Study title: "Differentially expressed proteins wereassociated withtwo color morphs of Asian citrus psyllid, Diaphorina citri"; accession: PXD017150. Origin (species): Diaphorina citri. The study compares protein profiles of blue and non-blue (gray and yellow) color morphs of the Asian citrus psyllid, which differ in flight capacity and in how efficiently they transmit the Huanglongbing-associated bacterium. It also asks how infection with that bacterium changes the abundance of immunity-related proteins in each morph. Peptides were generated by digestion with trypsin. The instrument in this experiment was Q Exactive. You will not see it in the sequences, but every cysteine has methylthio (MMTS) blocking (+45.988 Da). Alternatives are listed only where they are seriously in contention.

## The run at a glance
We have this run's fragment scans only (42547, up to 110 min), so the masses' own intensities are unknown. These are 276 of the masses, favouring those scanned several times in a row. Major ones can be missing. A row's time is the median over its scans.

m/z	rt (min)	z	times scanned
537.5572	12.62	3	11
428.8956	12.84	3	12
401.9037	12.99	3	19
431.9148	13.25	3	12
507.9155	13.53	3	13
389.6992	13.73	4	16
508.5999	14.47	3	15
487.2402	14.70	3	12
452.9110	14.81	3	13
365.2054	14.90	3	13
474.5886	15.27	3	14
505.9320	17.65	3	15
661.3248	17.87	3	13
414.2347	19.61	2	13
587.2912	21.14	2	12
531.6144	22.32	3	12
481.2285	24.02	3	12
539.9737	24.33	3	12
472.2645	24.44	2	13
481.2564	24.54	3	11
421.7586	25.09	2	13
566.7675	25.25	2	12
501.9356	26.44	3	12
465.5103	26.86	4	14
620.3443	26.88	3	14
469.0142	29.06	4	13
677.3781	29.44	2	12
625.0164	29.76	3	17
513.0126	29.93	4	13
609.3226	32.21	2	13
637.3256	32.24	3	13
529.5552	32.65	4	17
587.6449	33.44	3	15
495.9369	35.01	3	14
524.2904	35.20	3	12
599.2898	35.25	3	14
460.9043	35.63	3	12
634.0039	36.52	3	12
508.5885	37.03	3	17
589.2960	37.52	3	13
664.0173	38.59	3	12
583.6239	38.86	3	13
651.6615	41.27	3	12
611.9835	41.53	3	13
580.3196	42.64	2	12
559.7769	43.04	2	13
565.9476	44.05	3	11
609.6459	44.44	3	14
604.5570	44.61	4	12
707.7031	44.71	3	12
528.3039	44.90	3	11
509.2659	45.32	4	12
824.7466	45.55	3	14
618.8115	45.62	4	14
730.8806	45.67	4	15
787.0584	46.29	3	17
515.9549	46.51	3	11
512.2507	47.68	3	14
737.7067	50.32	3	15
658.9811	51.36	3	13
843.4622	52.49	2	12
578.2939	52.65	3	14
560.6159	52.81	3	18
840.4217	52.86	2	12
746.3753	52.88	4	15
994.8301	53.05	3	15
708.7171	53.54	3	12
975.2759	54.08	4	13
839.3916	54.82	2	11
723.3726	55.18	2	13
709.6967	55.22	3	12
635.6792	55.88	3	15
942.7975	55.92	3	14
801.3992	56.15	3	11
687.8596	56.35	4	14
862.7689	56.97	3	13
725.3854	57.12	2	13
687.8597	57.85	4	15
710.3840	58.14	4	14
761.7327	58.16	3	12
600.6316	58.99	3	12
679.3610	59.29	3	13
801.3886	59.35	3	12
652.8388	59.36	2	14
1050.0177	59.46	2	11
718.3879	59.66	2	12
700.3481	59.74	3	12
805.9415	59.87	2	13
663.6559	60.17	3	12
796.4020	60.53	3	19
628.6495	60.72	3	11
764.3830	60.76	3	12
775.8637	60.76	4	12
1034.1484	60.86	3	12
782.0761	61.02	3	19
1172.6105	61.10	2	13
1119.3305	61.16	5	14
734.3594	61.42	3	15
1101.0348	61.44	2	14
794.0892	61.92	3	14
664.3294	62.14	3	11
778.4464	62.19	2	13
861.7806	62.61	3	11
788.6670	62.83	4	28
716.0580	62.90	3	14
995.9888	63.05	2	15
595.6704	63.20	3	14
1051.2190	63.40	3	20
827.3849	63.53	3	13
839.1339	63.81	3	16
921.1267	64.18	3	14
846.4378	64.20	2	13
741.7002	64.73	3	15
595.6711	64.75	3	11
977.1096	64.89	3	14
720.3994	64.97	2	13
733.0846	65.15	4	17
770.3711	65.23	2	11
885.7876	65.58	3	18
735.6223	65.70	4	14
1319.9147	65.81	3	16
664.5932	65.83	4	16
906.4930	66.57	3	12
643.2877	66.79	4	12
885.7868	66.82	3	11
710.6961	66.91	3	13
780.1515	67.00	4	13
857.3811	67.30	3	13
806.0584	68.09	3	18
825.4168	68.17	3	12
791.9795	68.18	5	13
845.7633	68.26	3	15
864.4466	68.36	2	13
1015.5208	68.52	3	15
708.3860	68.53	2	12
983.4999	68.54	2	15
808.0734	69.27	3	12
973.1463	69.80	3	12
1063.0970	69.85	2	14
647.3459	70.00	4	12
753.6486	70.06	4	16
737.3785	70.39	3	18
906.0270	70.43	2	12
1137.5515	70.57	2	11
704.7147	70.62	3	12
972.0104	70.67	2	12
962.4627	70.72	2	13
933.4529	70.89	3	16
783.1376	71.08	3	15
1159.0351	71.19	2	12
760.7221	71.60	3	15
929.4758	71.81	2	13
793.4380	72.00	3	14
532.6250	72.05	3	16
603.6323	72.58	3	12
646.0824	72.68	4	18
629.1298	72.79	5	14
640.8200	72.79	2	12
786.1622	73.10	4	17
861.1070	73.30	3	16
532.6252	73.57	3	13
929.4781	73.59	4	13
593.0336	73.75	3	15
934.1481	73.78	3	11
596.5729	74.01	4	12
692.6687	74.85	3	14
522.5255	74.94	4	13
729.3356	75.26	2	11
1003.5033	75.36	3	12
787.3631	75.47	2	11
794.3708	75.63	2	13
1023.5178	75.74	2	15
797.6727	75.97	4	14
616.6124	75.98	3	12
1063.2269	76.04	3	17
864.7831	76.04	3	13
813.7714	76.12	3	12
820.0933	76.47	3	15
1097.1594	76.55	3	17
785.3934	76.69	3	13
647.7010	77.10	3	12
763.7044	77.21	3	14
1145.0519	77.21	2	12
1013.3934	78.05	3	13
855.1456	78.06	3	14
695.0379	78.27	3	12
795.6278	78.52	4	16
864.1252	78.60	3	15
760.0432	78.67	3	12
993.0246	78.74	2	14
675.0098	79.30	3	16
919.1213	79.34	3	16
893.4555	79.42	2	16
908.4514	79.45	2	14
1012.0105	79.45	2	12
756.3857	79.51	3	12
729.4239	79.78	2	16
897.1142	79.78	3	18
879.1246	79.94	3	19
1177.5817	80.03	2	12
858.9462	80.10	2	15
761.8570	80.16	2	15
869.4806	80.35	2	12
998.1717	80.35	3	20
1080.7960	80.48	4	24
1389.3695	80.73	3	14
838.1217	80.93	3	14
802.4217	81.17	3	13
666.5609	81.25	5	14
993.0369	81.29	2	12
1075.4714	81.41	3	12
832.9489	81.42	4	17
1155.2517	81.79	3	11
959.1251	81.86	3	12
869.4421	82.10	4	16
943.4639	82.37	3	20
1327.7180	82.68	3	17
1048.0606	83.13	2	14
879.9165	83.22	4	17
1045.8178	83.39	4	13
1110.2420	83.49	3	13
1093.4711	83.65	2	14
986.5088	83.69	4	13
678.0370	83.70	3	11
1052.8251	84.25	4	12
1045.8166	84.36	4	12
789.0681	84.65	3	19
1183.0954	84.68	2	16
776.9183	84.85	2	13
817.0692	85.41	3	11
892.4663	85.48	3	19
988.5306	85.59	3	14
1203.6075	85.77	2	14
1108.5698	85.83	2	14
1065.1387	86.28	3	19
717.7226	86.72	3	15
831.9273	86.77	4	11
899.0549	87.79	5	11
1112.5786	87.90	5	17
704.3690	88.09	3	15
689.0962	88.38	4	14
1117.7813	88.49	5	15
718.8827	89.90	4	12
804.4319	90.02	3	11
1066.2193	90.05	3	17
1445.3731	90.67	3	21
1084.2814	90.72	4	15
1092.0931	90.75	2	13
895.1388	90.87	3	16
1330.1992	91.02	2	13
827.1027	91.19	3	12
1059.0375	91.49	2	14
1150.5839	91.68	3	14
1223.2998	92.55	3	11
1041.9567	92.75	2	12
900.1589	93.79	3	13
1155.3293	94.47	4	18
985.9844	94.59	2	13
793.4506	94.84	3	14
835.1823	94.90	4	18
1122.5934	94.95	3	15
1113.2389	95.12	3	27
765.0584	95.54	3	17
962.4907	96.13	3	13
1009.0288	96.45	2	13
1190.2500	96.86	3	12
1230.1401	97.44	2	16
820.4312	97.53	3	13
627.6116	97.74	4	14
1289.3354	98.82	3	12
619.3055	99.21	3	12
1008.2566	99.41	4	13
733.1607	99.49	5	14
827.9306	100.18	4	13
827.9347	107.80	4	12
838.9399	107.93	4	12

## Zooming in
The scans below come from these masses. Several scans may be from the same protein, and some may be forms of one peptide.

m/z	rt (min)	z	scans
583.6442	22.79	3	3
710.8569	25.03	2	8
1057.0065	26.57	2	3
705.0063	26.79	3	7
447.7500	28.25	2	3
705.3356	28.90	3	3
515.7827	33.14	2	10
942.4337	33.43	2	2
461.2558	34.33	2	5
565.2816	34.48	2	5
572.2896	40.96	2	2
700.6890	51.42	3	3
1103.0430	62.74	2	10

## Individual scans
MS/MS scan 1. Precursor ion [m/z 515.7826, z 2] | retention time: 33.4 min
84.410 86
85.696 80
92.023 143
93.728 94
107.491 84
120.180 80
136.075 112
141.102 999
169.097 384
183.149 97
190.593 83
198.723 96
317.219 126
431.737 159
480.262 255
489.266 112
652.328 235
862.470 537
Annotated peaks:
  317.219 y3 +LGK
  489.266 y5 +GD
  652.328 y6 +Y
  862.470 y8 +PL
  431.737 y8++
  480.262 y9++ +P
  169.097 b2 +AP
  141.102 a2
  136.075 immonium Y
Leading candidate: APPLYGDLGK
Probability correct: 99%

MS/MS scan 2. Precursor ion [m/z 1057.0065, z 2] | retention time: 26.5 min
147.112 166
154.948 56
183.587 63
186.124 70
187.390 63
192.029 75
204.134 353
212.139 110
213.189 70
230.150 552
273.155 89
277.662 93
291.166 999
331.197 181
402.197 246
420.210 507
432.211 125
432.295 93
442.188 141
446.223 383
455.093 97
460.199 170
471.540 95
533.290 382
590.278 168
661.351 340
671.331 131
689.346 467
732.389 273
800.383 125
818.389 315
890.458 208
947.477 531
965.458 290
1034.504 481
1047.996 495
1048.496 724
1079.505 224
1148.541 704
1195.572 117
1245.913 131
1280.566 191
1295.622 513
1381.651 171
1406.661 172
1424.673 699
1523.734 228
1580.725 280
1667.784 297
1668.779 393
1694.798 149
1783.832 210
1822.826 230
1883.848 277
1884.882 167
Annotated peaks:
  147.112 y1 +K
  204.134 y2 +G
  291.166 y3 +S
  420.210 y4 +E
  533.290 y5 +L
  661.351 y6 +Q
  732.389 y7 +A
  890.458 y9 +GT
  947.477 y10 +G
  1034.504 y11 +S
  1295.622 y13 +FN
  1424.673 y14 +E
  1523.734 y15 +V
  1667.784 y17 +SG
  1883.848 y19 +TD
  230.150 b2 +TK
  331.197 b3 +T
  446.223 b4 +D
  590.278 b6 +SG
  689.346 b7 +V
  818.389 b8 +E
  965.458 b9 +F
  1079.505 b10 +N
  1280.566 b13 +SGG
  1580.725 b16 +TAQ
  1822.826 b18 +LE
  186.124 y2-H2O
  273.155 y3-H2O
  402.197 y4-H2O
  1406.661 y14-H2O
  212.139 b2-H2O
  671.331 b7-H2O
  800.383 b8-H2O
  1047.996 parent-H2O++
  1048.496 parent-NH3++
  432.211 int. KTDS
  1668.779 y17 iso1
Leading candidate: TKTDSGVEFNSGGTAQLESGK
Probability correct: 99%

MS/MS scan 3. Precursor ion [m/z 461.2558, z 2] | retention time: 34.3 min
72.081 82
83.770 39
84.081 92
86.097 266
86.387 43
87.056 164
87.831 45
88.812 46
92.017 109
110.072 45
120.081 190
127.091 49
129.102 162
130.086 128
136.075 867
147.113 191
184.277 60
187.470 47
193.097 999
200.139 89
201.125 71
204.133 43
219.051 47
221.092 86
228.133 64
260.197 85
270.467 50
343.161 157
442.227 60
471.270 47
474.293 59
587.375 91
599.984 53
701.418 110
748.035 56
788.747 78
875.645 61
Annotated peaks:
  147.113 y1 +K
  260.197 y2 +I
  474.293 y4 +DV
  587.375 y5 +I
  701.418 y6 +N
  221.092 b2 +GY
  129.102 y1-H2O
  130.086 y1-NH3
  193.097 a2
  200.139 int. NI-CO
  228.133 int. NI
  343.161 int. NID
  442.227 int. NIDV
  72.081 immonium V
  84.081 immonium K-NH3
  86.097 immonium L/I
  87.056 immonium N
  136.075 immonium Y
Leading candidate: GYNIDVIK
Probability correct: 99%

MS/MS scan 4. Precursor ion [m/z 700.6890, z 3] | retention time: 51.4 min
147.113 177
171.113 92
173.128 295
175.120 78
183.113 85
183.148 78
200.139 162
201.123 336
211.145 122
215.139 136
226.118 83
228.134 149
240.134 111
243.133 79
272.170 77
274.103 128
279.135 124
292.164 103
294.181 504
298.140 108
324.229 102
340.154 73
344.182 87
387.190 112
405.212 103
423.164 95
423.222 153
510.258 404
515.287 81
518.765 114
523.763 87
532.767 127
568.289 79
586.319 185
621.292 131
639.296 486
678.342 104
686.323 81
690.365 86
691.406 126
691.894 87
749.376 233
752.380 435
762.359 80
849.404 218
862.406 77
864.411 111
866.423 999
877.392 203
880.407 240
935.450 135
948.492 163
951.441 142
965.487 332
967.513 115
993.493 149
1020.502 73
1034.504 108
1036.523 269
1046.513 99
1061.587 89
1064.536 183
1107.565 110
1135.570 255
Annotated peaks:
  147.113 y1 +K
  294.181 y2 +F
  423.222 y3 +E
  510.258 y4 +S
  639.296 y5 +E
  752.380 y6 +L
  866.423 y7 +N
  965.487 y8 +V
  1036.523 y9 +A
  518.765 y9++
  1107.565 y10 +A
  201.123 b2 +LS
  387.190 b4 +GE
  678.342 b6 +YK
  880.407 b8 +N(+0.98)S
  993.493 b9 +L
  1064.536 b10 +A
  532.767 b10++
  1135.570 b11 +A
  568.289 b11++
  405.212 y3-H2O
  621.292 y5-H2O
  849.404 y7-NH3
  183.113 b2-H2O
  240.134 b3-H2O
  862.406 b8-H2O
  1046.513 b10-H2O
  523.763 b10-H2O++
  173.128 a2
  171.113 int. AV
  200.139 int. NL-CO
  215.139 int. LE-CO
  228.134 int. NL
  243.133 int. LE
  274.103 int. SGE
  292.164 int. YK
Leading candidate: LSGEYKN(+0.98)SLAAVNLESEFK
Probability correct: 95%

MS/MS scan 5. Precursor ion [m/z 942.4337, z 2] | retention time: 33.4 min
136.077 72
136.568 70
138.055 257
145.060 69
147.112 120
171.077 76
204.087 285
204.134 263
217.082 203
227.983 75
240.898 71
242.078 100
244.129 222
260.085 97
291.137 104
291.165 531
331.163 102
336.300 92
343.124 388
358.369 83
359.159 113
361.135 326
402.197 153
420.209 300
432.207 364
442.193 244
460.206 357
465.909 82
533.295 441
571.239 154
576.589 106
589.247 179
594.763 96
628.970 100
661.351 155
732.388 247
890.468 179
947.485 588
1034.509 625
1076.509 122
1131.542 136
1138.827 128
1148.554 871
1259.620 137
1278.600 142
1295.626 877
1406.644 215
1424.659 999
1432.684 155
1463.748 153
Against scan 2, the neutral mass is about 229.15 Da lighter. Shared peaks include scan 2's y5, y6, y7, y9, y10, y11, y13 and y14. Moved by the same mass: that scan's b4 to 217.082 (b2 here), b6 to 361.135 (b4 here), b7 to 460.206 (b5 here), b8 to 589.247 (b6 here).
Annotated peaks:
  147.112 y1 +K
  204.134 y2 +G
  291.165 y3 +S
  420.209 y4 +E
  533.295 y5 +L
  661.351 y6 +Q
  732.388 y7 +A
  890.468 y9 +GT
  947.485 y10 +G
  1034.509 y11 +S
  1148.554 y12 +N
  1295.626 y13 +F
  1424.659 y14 +E
  217.082 b2 +TD
  361.135 b4 +SG
  460.206 b5 +V
  589.247 b6 +E
  402.197 y4-H2O
  1131.542 y12-NH3
  1278.600 y13-NH3
  1406.644 y14-H2O
  343.124 b4-H2O
  442.193 b5-H2O
  571.239 b6-H2O
  432.207 a5
  145.060 int. SG
  244.129 int. SGV
  359.159 int. DSGV
Leading candidate: TDSGVEFNSGGTAQLESGK
Probability correct: 99%

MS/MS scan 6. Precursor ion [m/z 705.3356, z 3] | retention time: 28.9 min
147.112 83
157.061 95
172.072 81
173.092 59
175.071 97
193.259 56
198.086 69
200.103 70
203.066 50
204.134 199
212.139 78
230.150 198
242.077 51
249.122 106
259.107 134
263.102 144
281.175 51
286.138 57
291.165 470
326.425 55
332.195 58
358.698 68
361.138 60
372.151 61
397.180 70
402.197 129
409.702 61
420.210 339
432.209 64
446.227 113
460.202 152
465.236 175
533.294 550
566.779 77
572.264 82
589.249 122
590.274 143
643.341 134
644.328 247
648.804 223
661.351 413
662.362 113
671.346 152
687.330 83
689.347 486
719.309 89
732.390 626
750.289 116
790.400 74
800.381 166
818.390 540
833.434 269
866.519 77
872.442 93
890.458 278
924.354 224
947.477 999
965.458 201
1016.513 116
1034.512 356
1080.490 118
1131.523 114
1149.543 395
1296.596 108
Relative to scan 2, the neutral mass is about 0.99 Da heavier. Shared peaks include scan 2's y3, y4, y5, y6, y7, y9, y10 and y11. Shifted by that mass: scan 2's b10 to 1080.490, y13 to 1296.596.
Annotated peaks:
  147.112 y1 +K
  204.134 y2 +G
  291.165 y3 +S
  420.210 y4 +E
  533.294 y5 +L
  661.351 y6 +Q
  732.390 y7 +A
  833.434 y8 +T
  890.458 y9 +G
  947.477 y10 +G
  1034.512 y11 +S
  1149.543 y12 +N(+0.98)
  1296.596 y13 +F
  648.804 y13++
  230.150 b2 +TK
  446.227 b4 +TD
  590.274 b6 +SG
  689.347 b7 +V
  818.390 b8 +E
  409.702 b8++
  965.458 b9 +F
  1080.490 b10 +N(+0.98)
  402.197 y4-H2O
  643.341 y6-H2O
  644.328 y6-NH3
  872.442 y9-H2O
  465.236 y10-H2O++
  1016.513 y11-H2O
  1131.523 y12-H2O
  212.139 b2-H2O
  572.264 b6-H2O
  671.346 b7-H2O
  800.381 b8-H2O
  790.400 a8
  173.092 int. TA
  175.071 int. DS-CO
  200.103 int. AQ
  203.066 int. DS
  263.102 int. FN(+0.98)
  286.138 int. GVE
  361.138 int. TDSG
  432.209 int. KTDS
Leading candidate: TKTDSGVEFN(+0.98)SGGTAQLESGK
Probability correct: 99%

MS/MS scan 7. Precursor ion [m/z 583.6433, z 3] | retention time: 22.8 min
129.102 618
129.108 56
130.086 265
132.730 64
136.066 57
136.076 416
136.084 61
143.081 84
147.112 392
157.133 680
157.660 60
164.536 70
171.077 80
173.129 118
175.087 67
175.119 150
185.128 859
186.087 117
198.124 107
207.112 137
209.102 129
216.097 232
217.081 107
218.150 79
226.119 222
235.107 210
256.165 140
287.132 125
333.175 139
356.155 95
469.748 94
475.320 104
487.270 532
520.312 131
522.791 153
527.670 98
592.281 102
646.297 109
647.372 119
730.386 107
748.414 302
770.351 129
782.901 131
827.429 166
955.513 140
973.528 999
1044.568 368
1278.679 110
Annotated peaks:
  147.112 y1 +K
  475.320 y4 +KTV
  647.372 y6 +GD
  748.414 y7 +T
  973.528 y9 +PQ
  487.270 y9++
  1044.568 y10 +A
  522.791 y10++
  1278.679 y12 +SF
  782.901 y15++ +ANT
  185.128 b2 +LA
  256.165 b3 +A
  129.102 y1-H2O
  130.086 y1-NH3
  955.513 y9-H2O
  157.133 a2
  143.081 int. AA
  186.087 int. AN
  198.124 int. PQ-CO
  207.112 int. SF-CO
  216.097 int. NT
  226.119 int. PQ
  235.107 int. SF
  287.132 int. ANT
Leading candidate: LAANTSFAPQTGDKTVK
Probability correct: 99%

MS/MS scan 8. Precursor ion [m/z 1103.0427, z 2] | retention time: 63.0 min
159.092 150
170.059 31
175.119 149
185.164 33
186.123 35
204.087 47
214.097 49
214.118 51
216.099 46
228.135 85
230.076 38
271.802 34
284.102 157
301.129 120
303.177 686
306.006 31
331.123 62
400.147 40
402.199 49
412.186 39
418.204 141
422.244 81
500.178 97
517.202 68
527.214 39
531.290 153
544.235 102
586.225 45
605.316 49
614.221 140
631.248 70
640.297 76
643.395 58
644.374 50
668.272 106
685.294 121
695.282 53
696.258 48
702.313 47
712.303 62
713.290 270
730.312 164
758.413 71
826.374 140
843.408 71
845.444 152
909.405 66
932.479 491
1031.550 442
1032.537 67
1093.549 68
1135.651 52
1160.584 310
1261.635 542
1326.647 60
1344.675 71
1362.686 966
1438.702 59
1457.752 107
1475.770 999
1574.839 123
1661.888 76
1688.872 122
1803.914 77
Annotated peaks:
  175.119 y1 +R
  303.177 y3 +GA
  418.204 y4 +D
  531.290 y5 +I
  644.374 y6 +I
  758.413 y7 +N
  845.444 y8 +S
  932.479 y9 +S
  1031.550 y10 +V
  1160.584 y11 +E
  1261.635 y12 +T
  1362.686 y13 +T
  1475.770 y14 +L
  1574.839 y15 +V
  1688.872 y16 +N
  1803.914 y17 +D
  301.129 b2 +WN
  517.202 b4 +TD
  631.248 b5 +N
  730.312 b6 +V
  843.408 b7 +L
  1344.675 y13-H2O
  1457.752 y14-H2O
  284.102 b2-NH3
  500.178 b4-NH3
  614.221 b5-NH3
  712.303 b6-H2O
  713.290 b6-NH3
  826.374 b7-NH3
  186.123 int. NV-CO
  214.118 int. NV
  216.099 int. NT
  228.135 int. NI
  230.076 int. DN
  331.123 int. NTD
  402.199 int. SSNI
  159.092 immonium W
Leading candidate: WNTDNVLTTEVSSNIIDGAR
Probability correct: 99%

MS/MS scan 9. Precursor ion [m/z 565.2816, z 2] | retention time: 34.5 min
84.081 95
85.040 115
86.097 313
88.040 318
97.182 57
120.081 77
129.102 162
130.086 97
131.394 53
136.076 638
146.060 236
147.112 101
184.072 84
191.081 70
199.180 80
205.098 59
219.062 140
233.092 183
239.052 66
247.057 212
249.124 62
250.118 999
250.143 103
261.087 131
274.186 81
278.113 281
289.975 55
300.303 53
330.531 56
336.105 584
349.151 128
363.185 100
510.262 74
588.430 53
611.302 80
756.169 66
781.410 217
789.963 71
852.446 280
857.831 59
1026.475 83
Annotated peaks:
  147.112 y1 +K
  363.185 y3 +SE
  510.262 y4 +F
  611.302 y5 +T
  781.410 y7 +GL
  852.446 y8 +A
  278.113 b2 +NY
  349.151 b3 +A
  129.102 y1-H2O
  130.086 y1-NH3
  261.087 b2-NH3
  250.118 a2
  249.124 int. TF
  84.081 immonium K-NH3
  86.097 immonium L/I
  120.081 immonium F
  136.076 immonium Y
Leading candidate: NYAGLTFSEK
Probability correct: 99%

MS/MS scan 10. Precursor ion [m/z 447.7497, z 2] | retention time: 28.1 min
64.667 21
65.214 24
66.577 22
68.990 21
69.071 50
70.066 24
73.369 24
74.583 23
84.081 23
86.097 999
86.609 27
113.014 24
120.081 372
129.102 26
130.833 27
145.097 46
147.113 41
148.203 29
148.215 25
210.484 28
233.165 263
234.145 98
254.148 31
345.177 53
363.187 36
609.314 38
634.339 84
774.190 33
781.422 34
Annotated peaks:
  147.113 y1 +K
  234.145 y2 +S
  363.187 y3 +E
  634.339 y6 +GTL
  129.102 y1-H2O
  345.177 y3-H2O
  233.165 a2
  84.081 immonium K-NH3
  86.097 immonium L/I
  120.081 immonium F
Leading candidate: IFGTLESK
Probability correct: 99%

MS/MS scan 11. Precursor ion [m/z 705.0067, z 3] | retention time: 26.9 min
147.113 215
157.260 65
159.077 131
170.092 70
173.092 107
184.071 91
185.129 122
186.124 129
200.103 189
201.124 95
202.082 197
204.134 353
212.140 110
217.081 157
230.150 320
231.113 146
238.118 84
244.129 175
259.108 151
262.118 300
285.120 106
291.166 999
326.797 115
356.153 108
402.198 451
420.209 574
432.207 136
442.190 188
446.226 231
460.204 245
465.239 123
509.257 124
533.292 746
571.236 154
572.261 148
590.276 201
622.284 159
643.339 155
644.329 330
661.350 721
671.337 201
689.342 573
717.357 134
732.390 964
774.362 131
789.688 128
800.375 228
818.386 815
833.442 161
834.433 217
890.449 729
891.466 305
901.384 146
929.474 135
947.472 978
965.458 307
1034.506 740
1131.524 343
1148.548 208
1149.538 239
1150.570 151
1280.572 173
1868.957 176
Same neutral mass as scan 2, at another charge and at about the same time. Recurring here: that scan's y3, y4, y5, y6, y7, y9, y10 and y11.
Annotated peaks:
  147.113 y1 +K
  204.134 y2 +G
  291.166 y3 +S
  420.209 y4 +E
  533.292 y5 +L
  661.350 y6 +Q
  732.390 y7 +A
  833.442 y8 +T
  890.449 y9 +G
  947.472 y10 +G
  1034.506 y11 +S
  1148.548 y12 +N
  230.150 b2 +TK
  446.226 b4 +TD
  590.276 b6 +SG
  689.342 b7 +V
  818.386 b8 +E
  965.458 b9 +F
  1280.572 b13
  186.124 y2-H2O
  402.198 y4-H2O
  643.339 y6-H2O
  644.329 y6-NH3
  929.474 y10-H2O
  465.239 y10-H2O++
  1131.524 y12-NH3
  212.140 b2-H2O
  572.261 b6-H2O
  671.337 b7-H2O
  800.375 b8-H2O
  159.077 int. GT
  173.092 int. TA
  184.071 int. NS-H2O
  200.103 int. AQ
  202.082 int. NS
  217.081 int. TD
  244.129 int. SGV
  262.118 int. FN
  432.207 int. KTDS
Leading candidate: TKTDSGVEFNSGGTAQLESGK
Probability correct: 99%

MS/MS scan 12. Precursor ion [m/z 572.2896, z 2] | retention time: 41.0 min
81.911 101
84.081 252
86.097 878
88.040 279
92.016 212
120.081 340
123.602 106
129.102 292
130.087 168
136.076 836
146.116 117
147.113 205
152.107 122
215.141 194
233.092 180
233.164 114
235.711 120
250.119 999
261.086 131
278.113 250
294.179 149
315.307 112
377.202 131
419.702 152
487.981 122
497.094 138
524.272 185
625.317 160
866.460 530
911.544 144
Compared with scan 9, this peptide measures about 14.02 Da heavier. The peaks in common include scan 9's b2 and y1. Moved by the same mass: that scan's y3 to 377.202, y4 to 524.272, y5 to 625.317, y8 to 866.460.
Annotated peaks:
  147.113 y1 +K
  377.202 y3 +SE(+14.02)
  524.272 y4 +F
  625.317 y5 +T
  866.460 y8 +AGL
  278.113 b2 +NY
  129.102 y1-H2O
  130.087 y1-NH3
  261.086 b2-NH3
  250.119 a2
  84.081 immonium K-NH3
  86.097 immonium L/I
  120.081 immonium F
  136.076 immonium Y
Leading candidate: NYAGLTFSE(+14.02)K
Probability correct: 90%

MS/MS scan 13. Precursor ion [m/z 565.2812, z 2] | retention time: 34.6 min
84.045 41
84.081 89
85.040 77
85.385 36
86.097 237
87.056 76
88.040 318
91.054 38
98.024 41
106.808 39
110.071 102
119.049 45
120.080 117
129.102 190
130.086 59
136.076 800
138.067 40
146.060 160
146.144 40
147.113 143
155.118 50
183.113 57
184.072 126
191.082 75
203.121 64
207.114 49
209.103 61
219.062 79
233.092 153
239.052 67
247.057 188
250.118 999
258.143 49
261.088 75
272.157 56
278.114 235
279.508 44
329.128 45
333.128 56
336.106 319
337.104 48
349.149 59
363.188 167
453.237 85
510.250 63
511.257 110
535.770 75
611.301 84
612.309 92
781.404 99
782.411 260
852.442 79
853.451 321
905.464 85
Same precursor as scan 9 and at about the same time. Shared peaks include that scan's b2, b3, y1, y3, y4, y5, y7 and y8.
Annotated peaks:
  147.113 y1 +K
  363.188 y3 +SE
  510.250 y4 +F
  611.301 y5 +T
  781.404 y7 +GL
  852.442 y8 +A
  278.114 b2 +NY
  349.149 b3 +A
  129.102 y1-H2O
  130.086 y1-NH3
  258.143 y2-H2O
  261.088 b2-NH3
  87.056 a1
  250.118 a2
  272.157 int. GLT
  84.045 immonium E-H2O
  84.081 immonium K-NH3
  86.097 immonium L/I
  120.080 immonium F
  136.076 immonium Y
Leading candidate: NYAGLTFSEK
Probability correct: 99%

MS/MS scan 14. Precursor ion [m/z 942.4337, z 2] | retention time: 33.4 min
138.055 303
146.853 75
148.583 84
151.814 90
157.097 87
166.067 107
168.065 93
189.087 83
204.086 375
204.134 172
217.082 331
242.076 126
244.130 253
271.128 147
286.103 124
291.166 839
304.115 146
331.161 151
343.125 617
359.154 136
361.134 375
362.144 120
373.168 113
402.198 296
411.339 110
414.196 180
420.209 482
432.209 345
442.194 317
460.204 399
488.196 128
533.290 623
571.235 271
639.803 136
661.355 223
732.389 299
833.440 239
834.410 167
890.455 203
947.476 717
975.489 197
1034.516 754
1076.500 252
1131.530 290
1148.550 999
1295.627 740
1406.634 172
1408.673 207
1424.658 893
The same precursor as scan 5 and at about the same time. Shared peaks include that scan's y6, y7, y9, y10, y11, y12, y13 and y14.
Annotated peaks:
  204.134 y2 +GK
  291.166 y3 +S
  420.209 y4 +E
  533.290 y5 +L
  661.355 y6 +Q
  732.389 y7 +A
  833.440 y8 +T
  890.455 y9 +G
  947.476 y10 +G
  1034.516 y11 +S
  1148.550 y12 +N
  1295.627 y13 +F
  1424.658 y14 +E
  834.410 y17++ +SGV
  217.082 b2 +TD
  304.115 b3 +S
  361.134 b4 +G
  460.204 b5 +V
  402.198 y4-H2O
  1131.530 y12-NH3
  639.803 y13-NH3++
  1406.634 y14-H2O
  286.103 b3-H2O
  343.125 b4-H2O
  442.194 b5-H2O
  571.235 b6-H2O
  189.087 a2
  432.209 a5
  157.097 int. GV
  244.130 int. SGV
  359.154 int. DSGV
Leading candidate: TDSGVEFNSGGTAQLESGK
Probability correct: 99%

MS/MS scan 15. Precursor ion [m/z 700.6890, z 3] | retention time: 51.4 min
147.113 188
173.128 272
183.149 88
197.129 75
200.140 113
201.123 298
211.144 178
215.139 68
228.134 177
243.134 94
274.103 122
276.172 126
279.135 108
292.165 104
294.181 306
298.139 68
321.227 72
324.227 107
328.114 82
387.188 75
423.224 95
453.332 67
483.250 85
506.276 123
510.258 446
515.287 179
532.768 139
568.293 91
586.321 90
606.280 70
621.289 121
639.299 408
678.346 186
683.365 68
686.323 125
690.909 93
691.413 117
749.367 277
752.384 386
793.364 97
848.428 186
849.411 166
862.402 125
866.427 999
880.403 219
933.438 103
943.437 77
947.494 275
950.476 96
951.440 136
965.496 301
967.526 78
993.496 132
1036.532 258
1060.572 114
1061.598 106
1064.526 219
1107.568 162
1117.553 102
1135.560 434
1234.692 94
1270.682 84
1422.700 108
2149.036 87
The same precursor as scan 4 and at about the same time. The peaks in common include that scan's y3, y4, y5, y6, y7, y8, y9 and y10.
Annotated peaks:
  147.113 y1 +K
  294.181 y2 +F
  423.224 y3 +E
  510.258 y4 +S
  639.299 y5 +E
  752.384 y6 +L
  866.427 y7 +N
  965.496 y8 +V
  483.250 y8++
  1036.532 y9 +A
  1107.568 y10 +A
  1422.700 y13 +N(+0.98)SL
  950.476 y17++
  201.123 b2 +LS
  387.188 b4 +GE
  678.346 b6 +YK
  793.364 b7 +N(+0.98)
  880.403 b8 +S
  993.496 b9 +L
  1064.526 b10 +A
  532.768 b10++
  1135.560 b11 +A
  276.172 y2-H2O
  621.289 y5-H2O
  947.494 y8-H2O
  862.402 b8-H2O
  1117.553 b11-H2O
  173.128 a2
  200.140 int. NL-CO
  215.139 int. LE-CO
  228.134 int. NL
  243.134 int. LE
  274.103 int. SGE
  292.165 int. YK
Leading candidate: LSGEYKN(+0.98)SLAAVNLESEFK
Probability correct: 98%

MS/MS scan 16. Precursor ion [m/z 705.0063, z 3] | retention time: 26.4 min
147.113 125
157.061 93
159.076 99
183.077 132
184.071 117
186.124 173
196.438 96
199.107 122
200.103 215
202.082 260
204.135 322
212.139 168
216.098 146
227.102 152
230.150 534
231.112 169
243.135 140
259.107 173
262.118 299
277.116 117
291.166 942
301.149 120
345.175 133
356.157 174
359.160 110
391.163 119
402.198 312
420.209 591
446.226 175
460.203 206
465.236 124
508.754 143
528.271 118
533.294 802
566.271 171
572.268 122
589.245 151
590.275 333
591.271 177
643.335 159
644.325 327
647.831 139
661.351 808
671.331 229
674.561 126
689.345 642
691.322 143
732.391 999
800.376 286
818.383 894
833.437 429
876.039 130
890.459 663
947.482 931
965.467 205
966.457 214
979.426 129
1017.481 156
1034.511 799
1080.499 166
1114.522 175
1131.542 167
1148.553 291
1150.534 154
Same precursor as scan 11. The peaks in common include scan 11's y5, y6, y7, y8, y9, y10, y11 and y12.
Annotated peaks:
  147.113 y1 +K
  204.135 y2 +G
  291.166 y3 +S
  420.209 y4 +E
  533.294 y5 +L
  661.351 y6 +Q
  732.391 y7 +A
  833.437 y8 +T
  890.459 y9 +G
  947.482 y10 +G
  1034.511 y11 +S
  1148.553 y12 +N
  230.150 b2 +TK
  446.226 b4 +TD
  590.275 b6 +SG
  689.345 b7 +V
  345.175 b7++
  818.383 b8 +E
  965.467 b9 +F
  691.322 b14++
  186.124 y2-H2O
  402.198 y4-H2O
  643.335 y6-H2O
  644.325 y6-NH3
  465.236 y10-H2O++
  1017.481 y11-NH3
  508.754 y11-H2O++
  1131.542 y12-NH3
  566.271 y12-NH3++
  212.139 b2-H2O
  572.268 b6-H2O
  671.331 b7-H2O
  800.376 b8-H2O
  159.076 int. GT
  184.071 int. NS-H2O
  200.103 int. AQ
  202.082 int. NS
  216.098 int. GGT
  243.135 int. LE
  259.107 int. EF-H2O
  262.118 int. FN
  277.116 int. EF
  301.149 int. TAQ
  391.163 int. EFN
Leading candidate: TKTDSGVEFNSGGTAQLESGK
Probability correct: 99%

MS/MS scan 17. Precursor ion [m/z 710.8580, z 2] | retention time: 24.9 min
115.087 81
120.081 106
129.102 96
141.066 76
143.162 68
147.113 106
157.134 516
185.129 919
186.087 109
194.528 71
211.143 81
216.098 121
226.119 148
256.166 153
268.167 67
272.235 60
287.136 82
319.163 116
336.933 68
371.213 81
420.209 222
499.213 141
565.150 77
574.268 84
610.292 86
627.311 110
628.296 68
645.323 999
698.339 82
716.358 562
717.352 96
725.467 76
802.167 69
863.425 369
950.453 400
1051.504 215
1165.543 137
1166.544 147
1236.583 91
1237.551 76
Relative to scan 7, the neutral mass is about 328.21 Da lighter. Recurring here: that scan's b2, b3 and y1. Moved by the same mass: scan 7's y6 to 319.163 (y3 here), y7 to 420.209 (y4 here), y9 to 645.323 (y6 here), y10 to 716.358 (y7 here), y12 to 950.453 (y9 here).
Annotated peaks:
  147.113 y1 +K
  319.163 y3 +GD
  420.209 y4 +T
  645.323 y6 +PQ
  716.358 y7 +A
  863.425 y8 +F
  950.453 y9 +S
  1051.504 y10 +T
  1165.543 y11 +N
  1236.583 y12 +A
  185.129 b2 +LA
  256.166 b3 +A
  129.102 y1-H2O
  627.311 y6-H2O
  628.296 y6-NH3
  698.339 y7-H2O
  574.268 y11-H2O++
  610.292 y12-NH3++
  157.134 a2
  186.087 int. AN
  216.098 int. NT
  226.119 int. PQ
  287.136 int. ANT
  499.213 int. PQTGD
  120.081 immonium F
  1166.544 y11 iso1
Leading candidate: LAANTSFAPQTGDK
Probability correct: 99%

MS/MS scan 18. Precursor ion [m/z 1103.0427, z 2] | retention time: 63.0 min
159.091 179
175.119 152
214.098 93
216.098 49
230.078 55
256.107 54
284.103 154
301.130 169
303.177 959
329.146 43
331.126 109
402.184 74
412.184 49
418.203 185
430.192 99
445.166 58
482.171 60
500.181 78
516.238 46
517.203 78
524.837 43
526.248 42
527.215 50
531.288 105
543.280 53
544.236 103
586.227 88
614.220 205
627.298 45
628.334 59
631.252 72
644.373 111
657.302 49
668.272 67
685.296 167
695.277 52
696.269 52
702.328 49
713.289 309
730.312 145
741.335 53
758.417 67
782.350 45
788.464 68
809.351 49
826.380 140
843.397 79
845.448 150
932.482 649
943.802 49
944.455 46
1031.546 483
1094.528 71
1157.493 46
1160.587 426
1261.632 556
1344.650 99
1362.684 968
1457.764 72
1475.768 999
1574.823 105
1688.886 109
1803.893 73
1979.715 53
Same precursor as scan 8 and at about the same time. The peaks in common include that scan's y10, y11, y12, y13, y14, y15, y16 and y17.
Annotated peaks:
  175.119 y1 +R
  303.177 y3 +GA
  418.203 y4 +D
  531.288 y5 +I
  644.373 y6 +I
  758.417 y7 +N
  845.448 y8 +S
  932.482 y9 +S
  1031.546 y10 +V
  1160.587 y11 +E
  1261.632 y12 +T
  1362.684 y13 +T
  1475.768 y14 +L
  1574.823 y15 +V
  1688.886 y16 +N
  1803.893 y17 +D
  301.130 b2 +WN
  517.203 b4 +TD
  631.252 b5 +N
  730.312 b6 +V
  843.397 b7 +L
  944.455 b8 +T
  1457.764 y14-H2O
  284.103 b2-NH3
  500.181 b4-NH3
  614.220 b5-NH3
  713.289 b6-NH3
  826.380 b7-NH3
  1157.493 b10-NH3
  1094.528 parent-NH3++
  216.098 int. NT
  230.078 int. DN
  329.146 int. DNV
  331.126 int. NTD
  430.192 int. TDNV
  445.166 int. NTDN
  159.091 immonium W
Leading candidate: WNTDNVLTTEVSSNIIDGAR
Probability correct: 99%

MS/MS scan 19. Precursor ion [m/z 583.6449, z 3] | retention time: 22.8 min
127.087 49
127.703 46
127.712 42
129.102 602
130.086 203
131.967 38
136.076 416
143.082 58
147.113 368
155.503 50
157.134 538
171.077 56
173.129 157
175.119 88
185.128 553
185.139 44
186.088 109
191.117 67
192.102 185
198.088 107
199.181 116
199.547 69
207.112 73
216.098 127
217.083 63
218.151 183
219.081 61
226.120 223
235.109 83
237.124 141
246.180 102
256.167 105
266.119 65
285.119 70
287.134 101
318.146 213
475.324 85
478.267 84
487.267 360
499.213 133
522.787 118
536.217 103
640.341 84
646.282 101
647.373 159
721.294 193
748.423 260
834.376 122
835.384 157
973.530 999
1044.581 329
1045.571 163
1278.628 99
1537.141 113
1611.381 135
Same precursor as scan 7 and at about the same time. The peaks in common include scan 7's y1, y4, y6, y7, y9, y9++, y10 and y10++.
Annotated peaks:
  147.113 y1 +K
  246.180 y2 +V
  475.324 y4 +KT
  647.373 y6 +GD
  748.423 y7 +T
  973.530 y9 +PQ
  487.267 y9++
  1044.581 y10 +A
  522.787 y10++
  185.128 b2 +LA
  256.167 b3 +A
  129.102 y1-H2O
  130.086 y1-NH3
  478.267 y9-H2O++
  157.134 a2
  143.082 int. AA
  186.088 int. AN
  198.088 int. NT-H2O
  207.112 int. SF-CO
  216.098 int. NT
  226.120 int. PQ
  235.109 int. SF
  287.134 int. ANT
  499.213 int. PQTGD
Leading candidate: LAANTSFAPQTGDKTVK
Probability correct: 99%

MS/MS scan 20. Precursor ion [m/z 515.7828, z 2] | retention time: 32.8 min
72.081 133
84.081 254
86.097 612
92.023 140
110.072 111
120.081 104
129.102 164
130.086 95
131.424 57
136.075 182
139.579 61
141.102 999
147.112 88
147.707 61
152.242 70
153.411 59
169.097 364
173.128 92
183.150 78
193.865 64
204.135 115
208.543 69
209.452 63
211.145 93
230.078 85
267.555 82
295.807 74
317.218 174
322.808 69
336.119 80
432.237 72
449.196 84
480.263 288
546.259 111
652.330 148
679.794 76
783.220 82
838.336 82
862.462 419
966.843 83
Same precursor as scan 1. The peaks in common include that scan's b2, y3, y6, y8 and y9++.
Annotated peaks:
  147.112 y1 +K
  204.135 y2 +G
  317.218 y3 +L
  652.330 y6 +YGD
  862.462 y8 +PL
  480.263 y9++ +P
  169.097 b2 +AP
  129.102 y1-H2O
  130.086 y1-NH3
  141.102 a2
  183.150 int. PL-CO
  211.145 int. PL
  336.119 int. YGD
  546.259 int. PLYGD
  84.081 immonium K-NH3
  86.097 immonium L/I
  136.075 immonium Y
Leading candidate: APPLYGDLGK
Probability correct: 99%

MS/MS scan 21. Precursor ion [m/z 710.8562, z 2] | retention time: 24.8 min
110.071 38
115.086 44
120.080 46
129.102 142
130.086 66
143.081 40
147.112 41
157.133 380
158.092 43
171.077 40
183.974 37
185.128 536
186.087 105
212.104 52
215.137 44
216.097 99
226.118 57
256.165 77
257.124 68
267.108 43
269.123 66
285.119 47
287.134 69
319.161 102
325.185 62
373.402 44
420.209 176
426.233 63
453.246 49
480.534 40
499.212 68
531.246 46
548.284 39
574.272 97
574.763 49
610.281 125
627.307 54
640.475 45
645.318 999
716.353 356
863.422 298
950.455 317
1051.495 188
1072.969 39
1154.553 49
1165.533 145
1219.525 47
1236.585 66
Same precursor as scan 17 and at about the same time. Shared peaks include scan 17's y4, y6, y7, y8, y9, y10, y11 and y12.
Annotated peaks:
  147.112 y1 +K
  319.161 y3 +GD
  420.209 y4 +T
  645.318 y6 +PQ
  716.353 y7 +A
  863.422 y8 +F
  950.455 y9 +S
  1051.495 y10 +T
  1165.533 y11 +N
  1236.585 y12 +A
  185.128 b2 +LA
  256.165 b3 +A
  129.102 y1-H2O
  130.086 y1-NH3
  627.307 y6-H2O
  574.272 y11-H2O++
  574.763 y11-NH3++
  610.281 y12-NH3++
  453.246 b5-H2O
  157.133 a2
  115.086 int. AA-CO
  143.081 int. AA
  158.092 int. AN-CO
  186.087 int. AN
  216.097 int. NT
  226.118 int. PQ
  257.124 int. AAN
  269.123 int. ANT-H2O
  287.134 int. ANT
  499.212 int. PQTGD
  120.080 immonium F
Leading candidate: LAANTSFAPQTGDK
Probability correct: 99%

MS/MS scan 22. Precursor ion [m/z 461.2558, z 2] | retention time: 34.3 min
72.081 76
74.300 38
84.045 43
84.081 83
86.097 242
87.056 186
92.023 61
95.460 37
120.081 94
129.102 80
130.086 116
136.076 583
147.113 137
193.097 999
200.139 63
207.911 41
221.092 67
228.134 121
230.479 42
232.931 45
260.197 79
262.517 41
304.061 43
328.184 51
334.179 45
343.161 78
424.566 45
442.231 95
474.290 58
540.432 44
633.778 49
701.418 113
Same precursor as scan 3 and at about the same time. The peaks in common include that scan's b2, y1, y2, y4 and y6.
Annotated peaks:
  147.113 y1 +K
  260.197 y2 +I
  474.290 y4 +DV
  701.418 y6 +NI
  221.092 b2 +GY
  129.102 y1-H2O
  130.086 y1-NH3
  193.097 a2
  200.139 int. NI-CO
  228.134 int. NI
  328.184 int. IDV
  343.161 int. NID
  442.231 int. NIDV
  72.081 immonium V
  84.081 immonium K-NH3
  86.097 immonium L/I
  87.056 immonium N
  136.076 immonium Y
Leading candidate: GYNIDVIK
Probability correct: 98%

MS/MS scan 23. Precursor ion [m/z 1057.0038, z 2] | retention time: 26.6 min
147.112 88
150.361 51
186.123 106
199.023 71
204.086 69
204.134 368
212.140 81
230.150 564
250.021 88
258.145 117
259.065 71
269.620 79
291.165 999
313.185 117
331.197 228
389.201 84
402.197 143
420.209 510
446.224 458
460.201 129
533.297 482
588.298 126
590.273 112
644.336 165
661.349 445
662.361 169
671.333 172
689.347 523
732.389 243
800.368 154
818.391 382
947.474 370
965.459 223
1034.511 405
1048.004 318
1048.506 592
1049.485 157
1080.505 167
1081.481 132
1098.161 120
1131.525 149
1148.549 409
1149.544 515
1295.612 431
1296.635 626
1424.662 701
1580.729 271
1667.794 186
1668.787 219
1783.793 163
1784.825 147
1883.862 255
The same neutral mass as scan 16, in a different charge state and at about the same time. Recurring here: scan 16's y3, y4, y5, y6, y7, y10, y11 and y12.
Annotated peaks:
  147.112 y1 +K
  204.134 y2 +G
  291.165 y3 +S
  420.209 y4 +E
  533.297 y5 +L
  661.349 y6 +Q
  732.389 y7 +A
  947.474 y10 +GGT
  1034.511 y11 +S
  1148.549 y12 +N
  1295.612 y13 +F
  1424.662 y14 +E
  1667.794 y17 +SGV
  1883.862 y19 +TD
  230.150 b2 +TK
  331.197 b3 +T
  446.224 b4 +D
  590.273 b6 +SG
  689.347 b7 +V
  818.391 b8 +E
  965.459 b9 +F
  1580.729 b16
  186.123 y2-H2O
  402.197 y4-H2O
  644.336 y6-NH3
  1131.525 y12-NH3
  212.140 b2-H2O
  313.185 b3-H2O
  671.333 b7-H2O
  800.368 b8-H2O
  1048.004 parent-H2O++
  1048.506 parent-NH3++
  1149.544 y12 iso1
  1668.787 y17 iso1
Leading candidate: TKTDSGVEFNSGGTAQLESGK
Probability correct: 99%

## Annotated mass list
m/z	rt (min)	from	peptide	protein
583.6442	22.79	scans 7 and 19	LAANTSFAPQTGDKTVK	Voltage-dependent anion-selective channel-like (A0A1S4EPN2)
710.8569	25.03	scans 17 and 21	LAANTSFAPQTGDK	Voltage-dependent anion-selective channel-like (A0A1S4EPN2)
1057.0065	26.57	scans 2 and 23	TKTDSGVEFNSGGTAQLESGK	Voltage-dependent anion-selective channel-like (A0A1S4EPN2)
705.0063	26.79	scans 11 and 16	TKTDSGVEFNSGGTAQLESGK	Voltage-dependent anion-selective channel-like (A0A1S4EPN2)
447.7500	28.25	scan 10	IFGTLESK	Voltage-dependent anion-selective channel-like (A0A1S4EPN2)
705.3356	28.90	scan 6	TKTDSGVEFN(+0.98)SGGTAQLESGK	Voltage-dependent anion-selective channel-like (A0A1S4EPN2)
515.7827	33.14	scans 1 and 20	APPLYGDLGK	Voltage-dependent anion-selective channel-like (A0A1S4EPN2)
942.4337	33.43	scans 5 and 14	TDSGVEFNSGGTAQLESGK	Voltage-dependent anion-selective channel-like (A0A1S4EPN2)
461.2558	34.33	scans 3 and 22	GYNIDVIK	Voltage-dependent anion-selective channel-like (A0A1S4EPN2)
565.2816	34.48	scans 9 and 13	NYAGLTFSEK	Voltage-dependent anion-selective channel-like (A0A1S4EPN2)
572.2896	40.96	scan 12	NYAGLTFSE(+14.02)K	Voltage-dependent anion-selective channel-like (A0A1S4EPN2)
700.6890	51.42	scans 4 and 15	LSGEYKN(+0.98)SLAAVNLESEFK	Voltage-dependent anion-selective channel-like (A0A1S4EPN2)
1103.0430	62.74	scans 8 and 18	WNTDNVLTTEVSSNIIDGAR	Voltage-dependent anion-selective channel-like (A0A1S4EPN2)

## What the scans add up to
- Scans 1, 2, 3, 4, 5, 6, 7, 8, 9, 10, 11, 12, 13, 14, 15, 16, 17, 18, 19, 20, 21, 22 and 23: 10 peptides of Voltage-dependent anion-selective channel-like (LOC103520845, A0A1S4EPN2). These scans cover residues 2-11, 20-27, 32-60 and 65-130 of its 265 residues.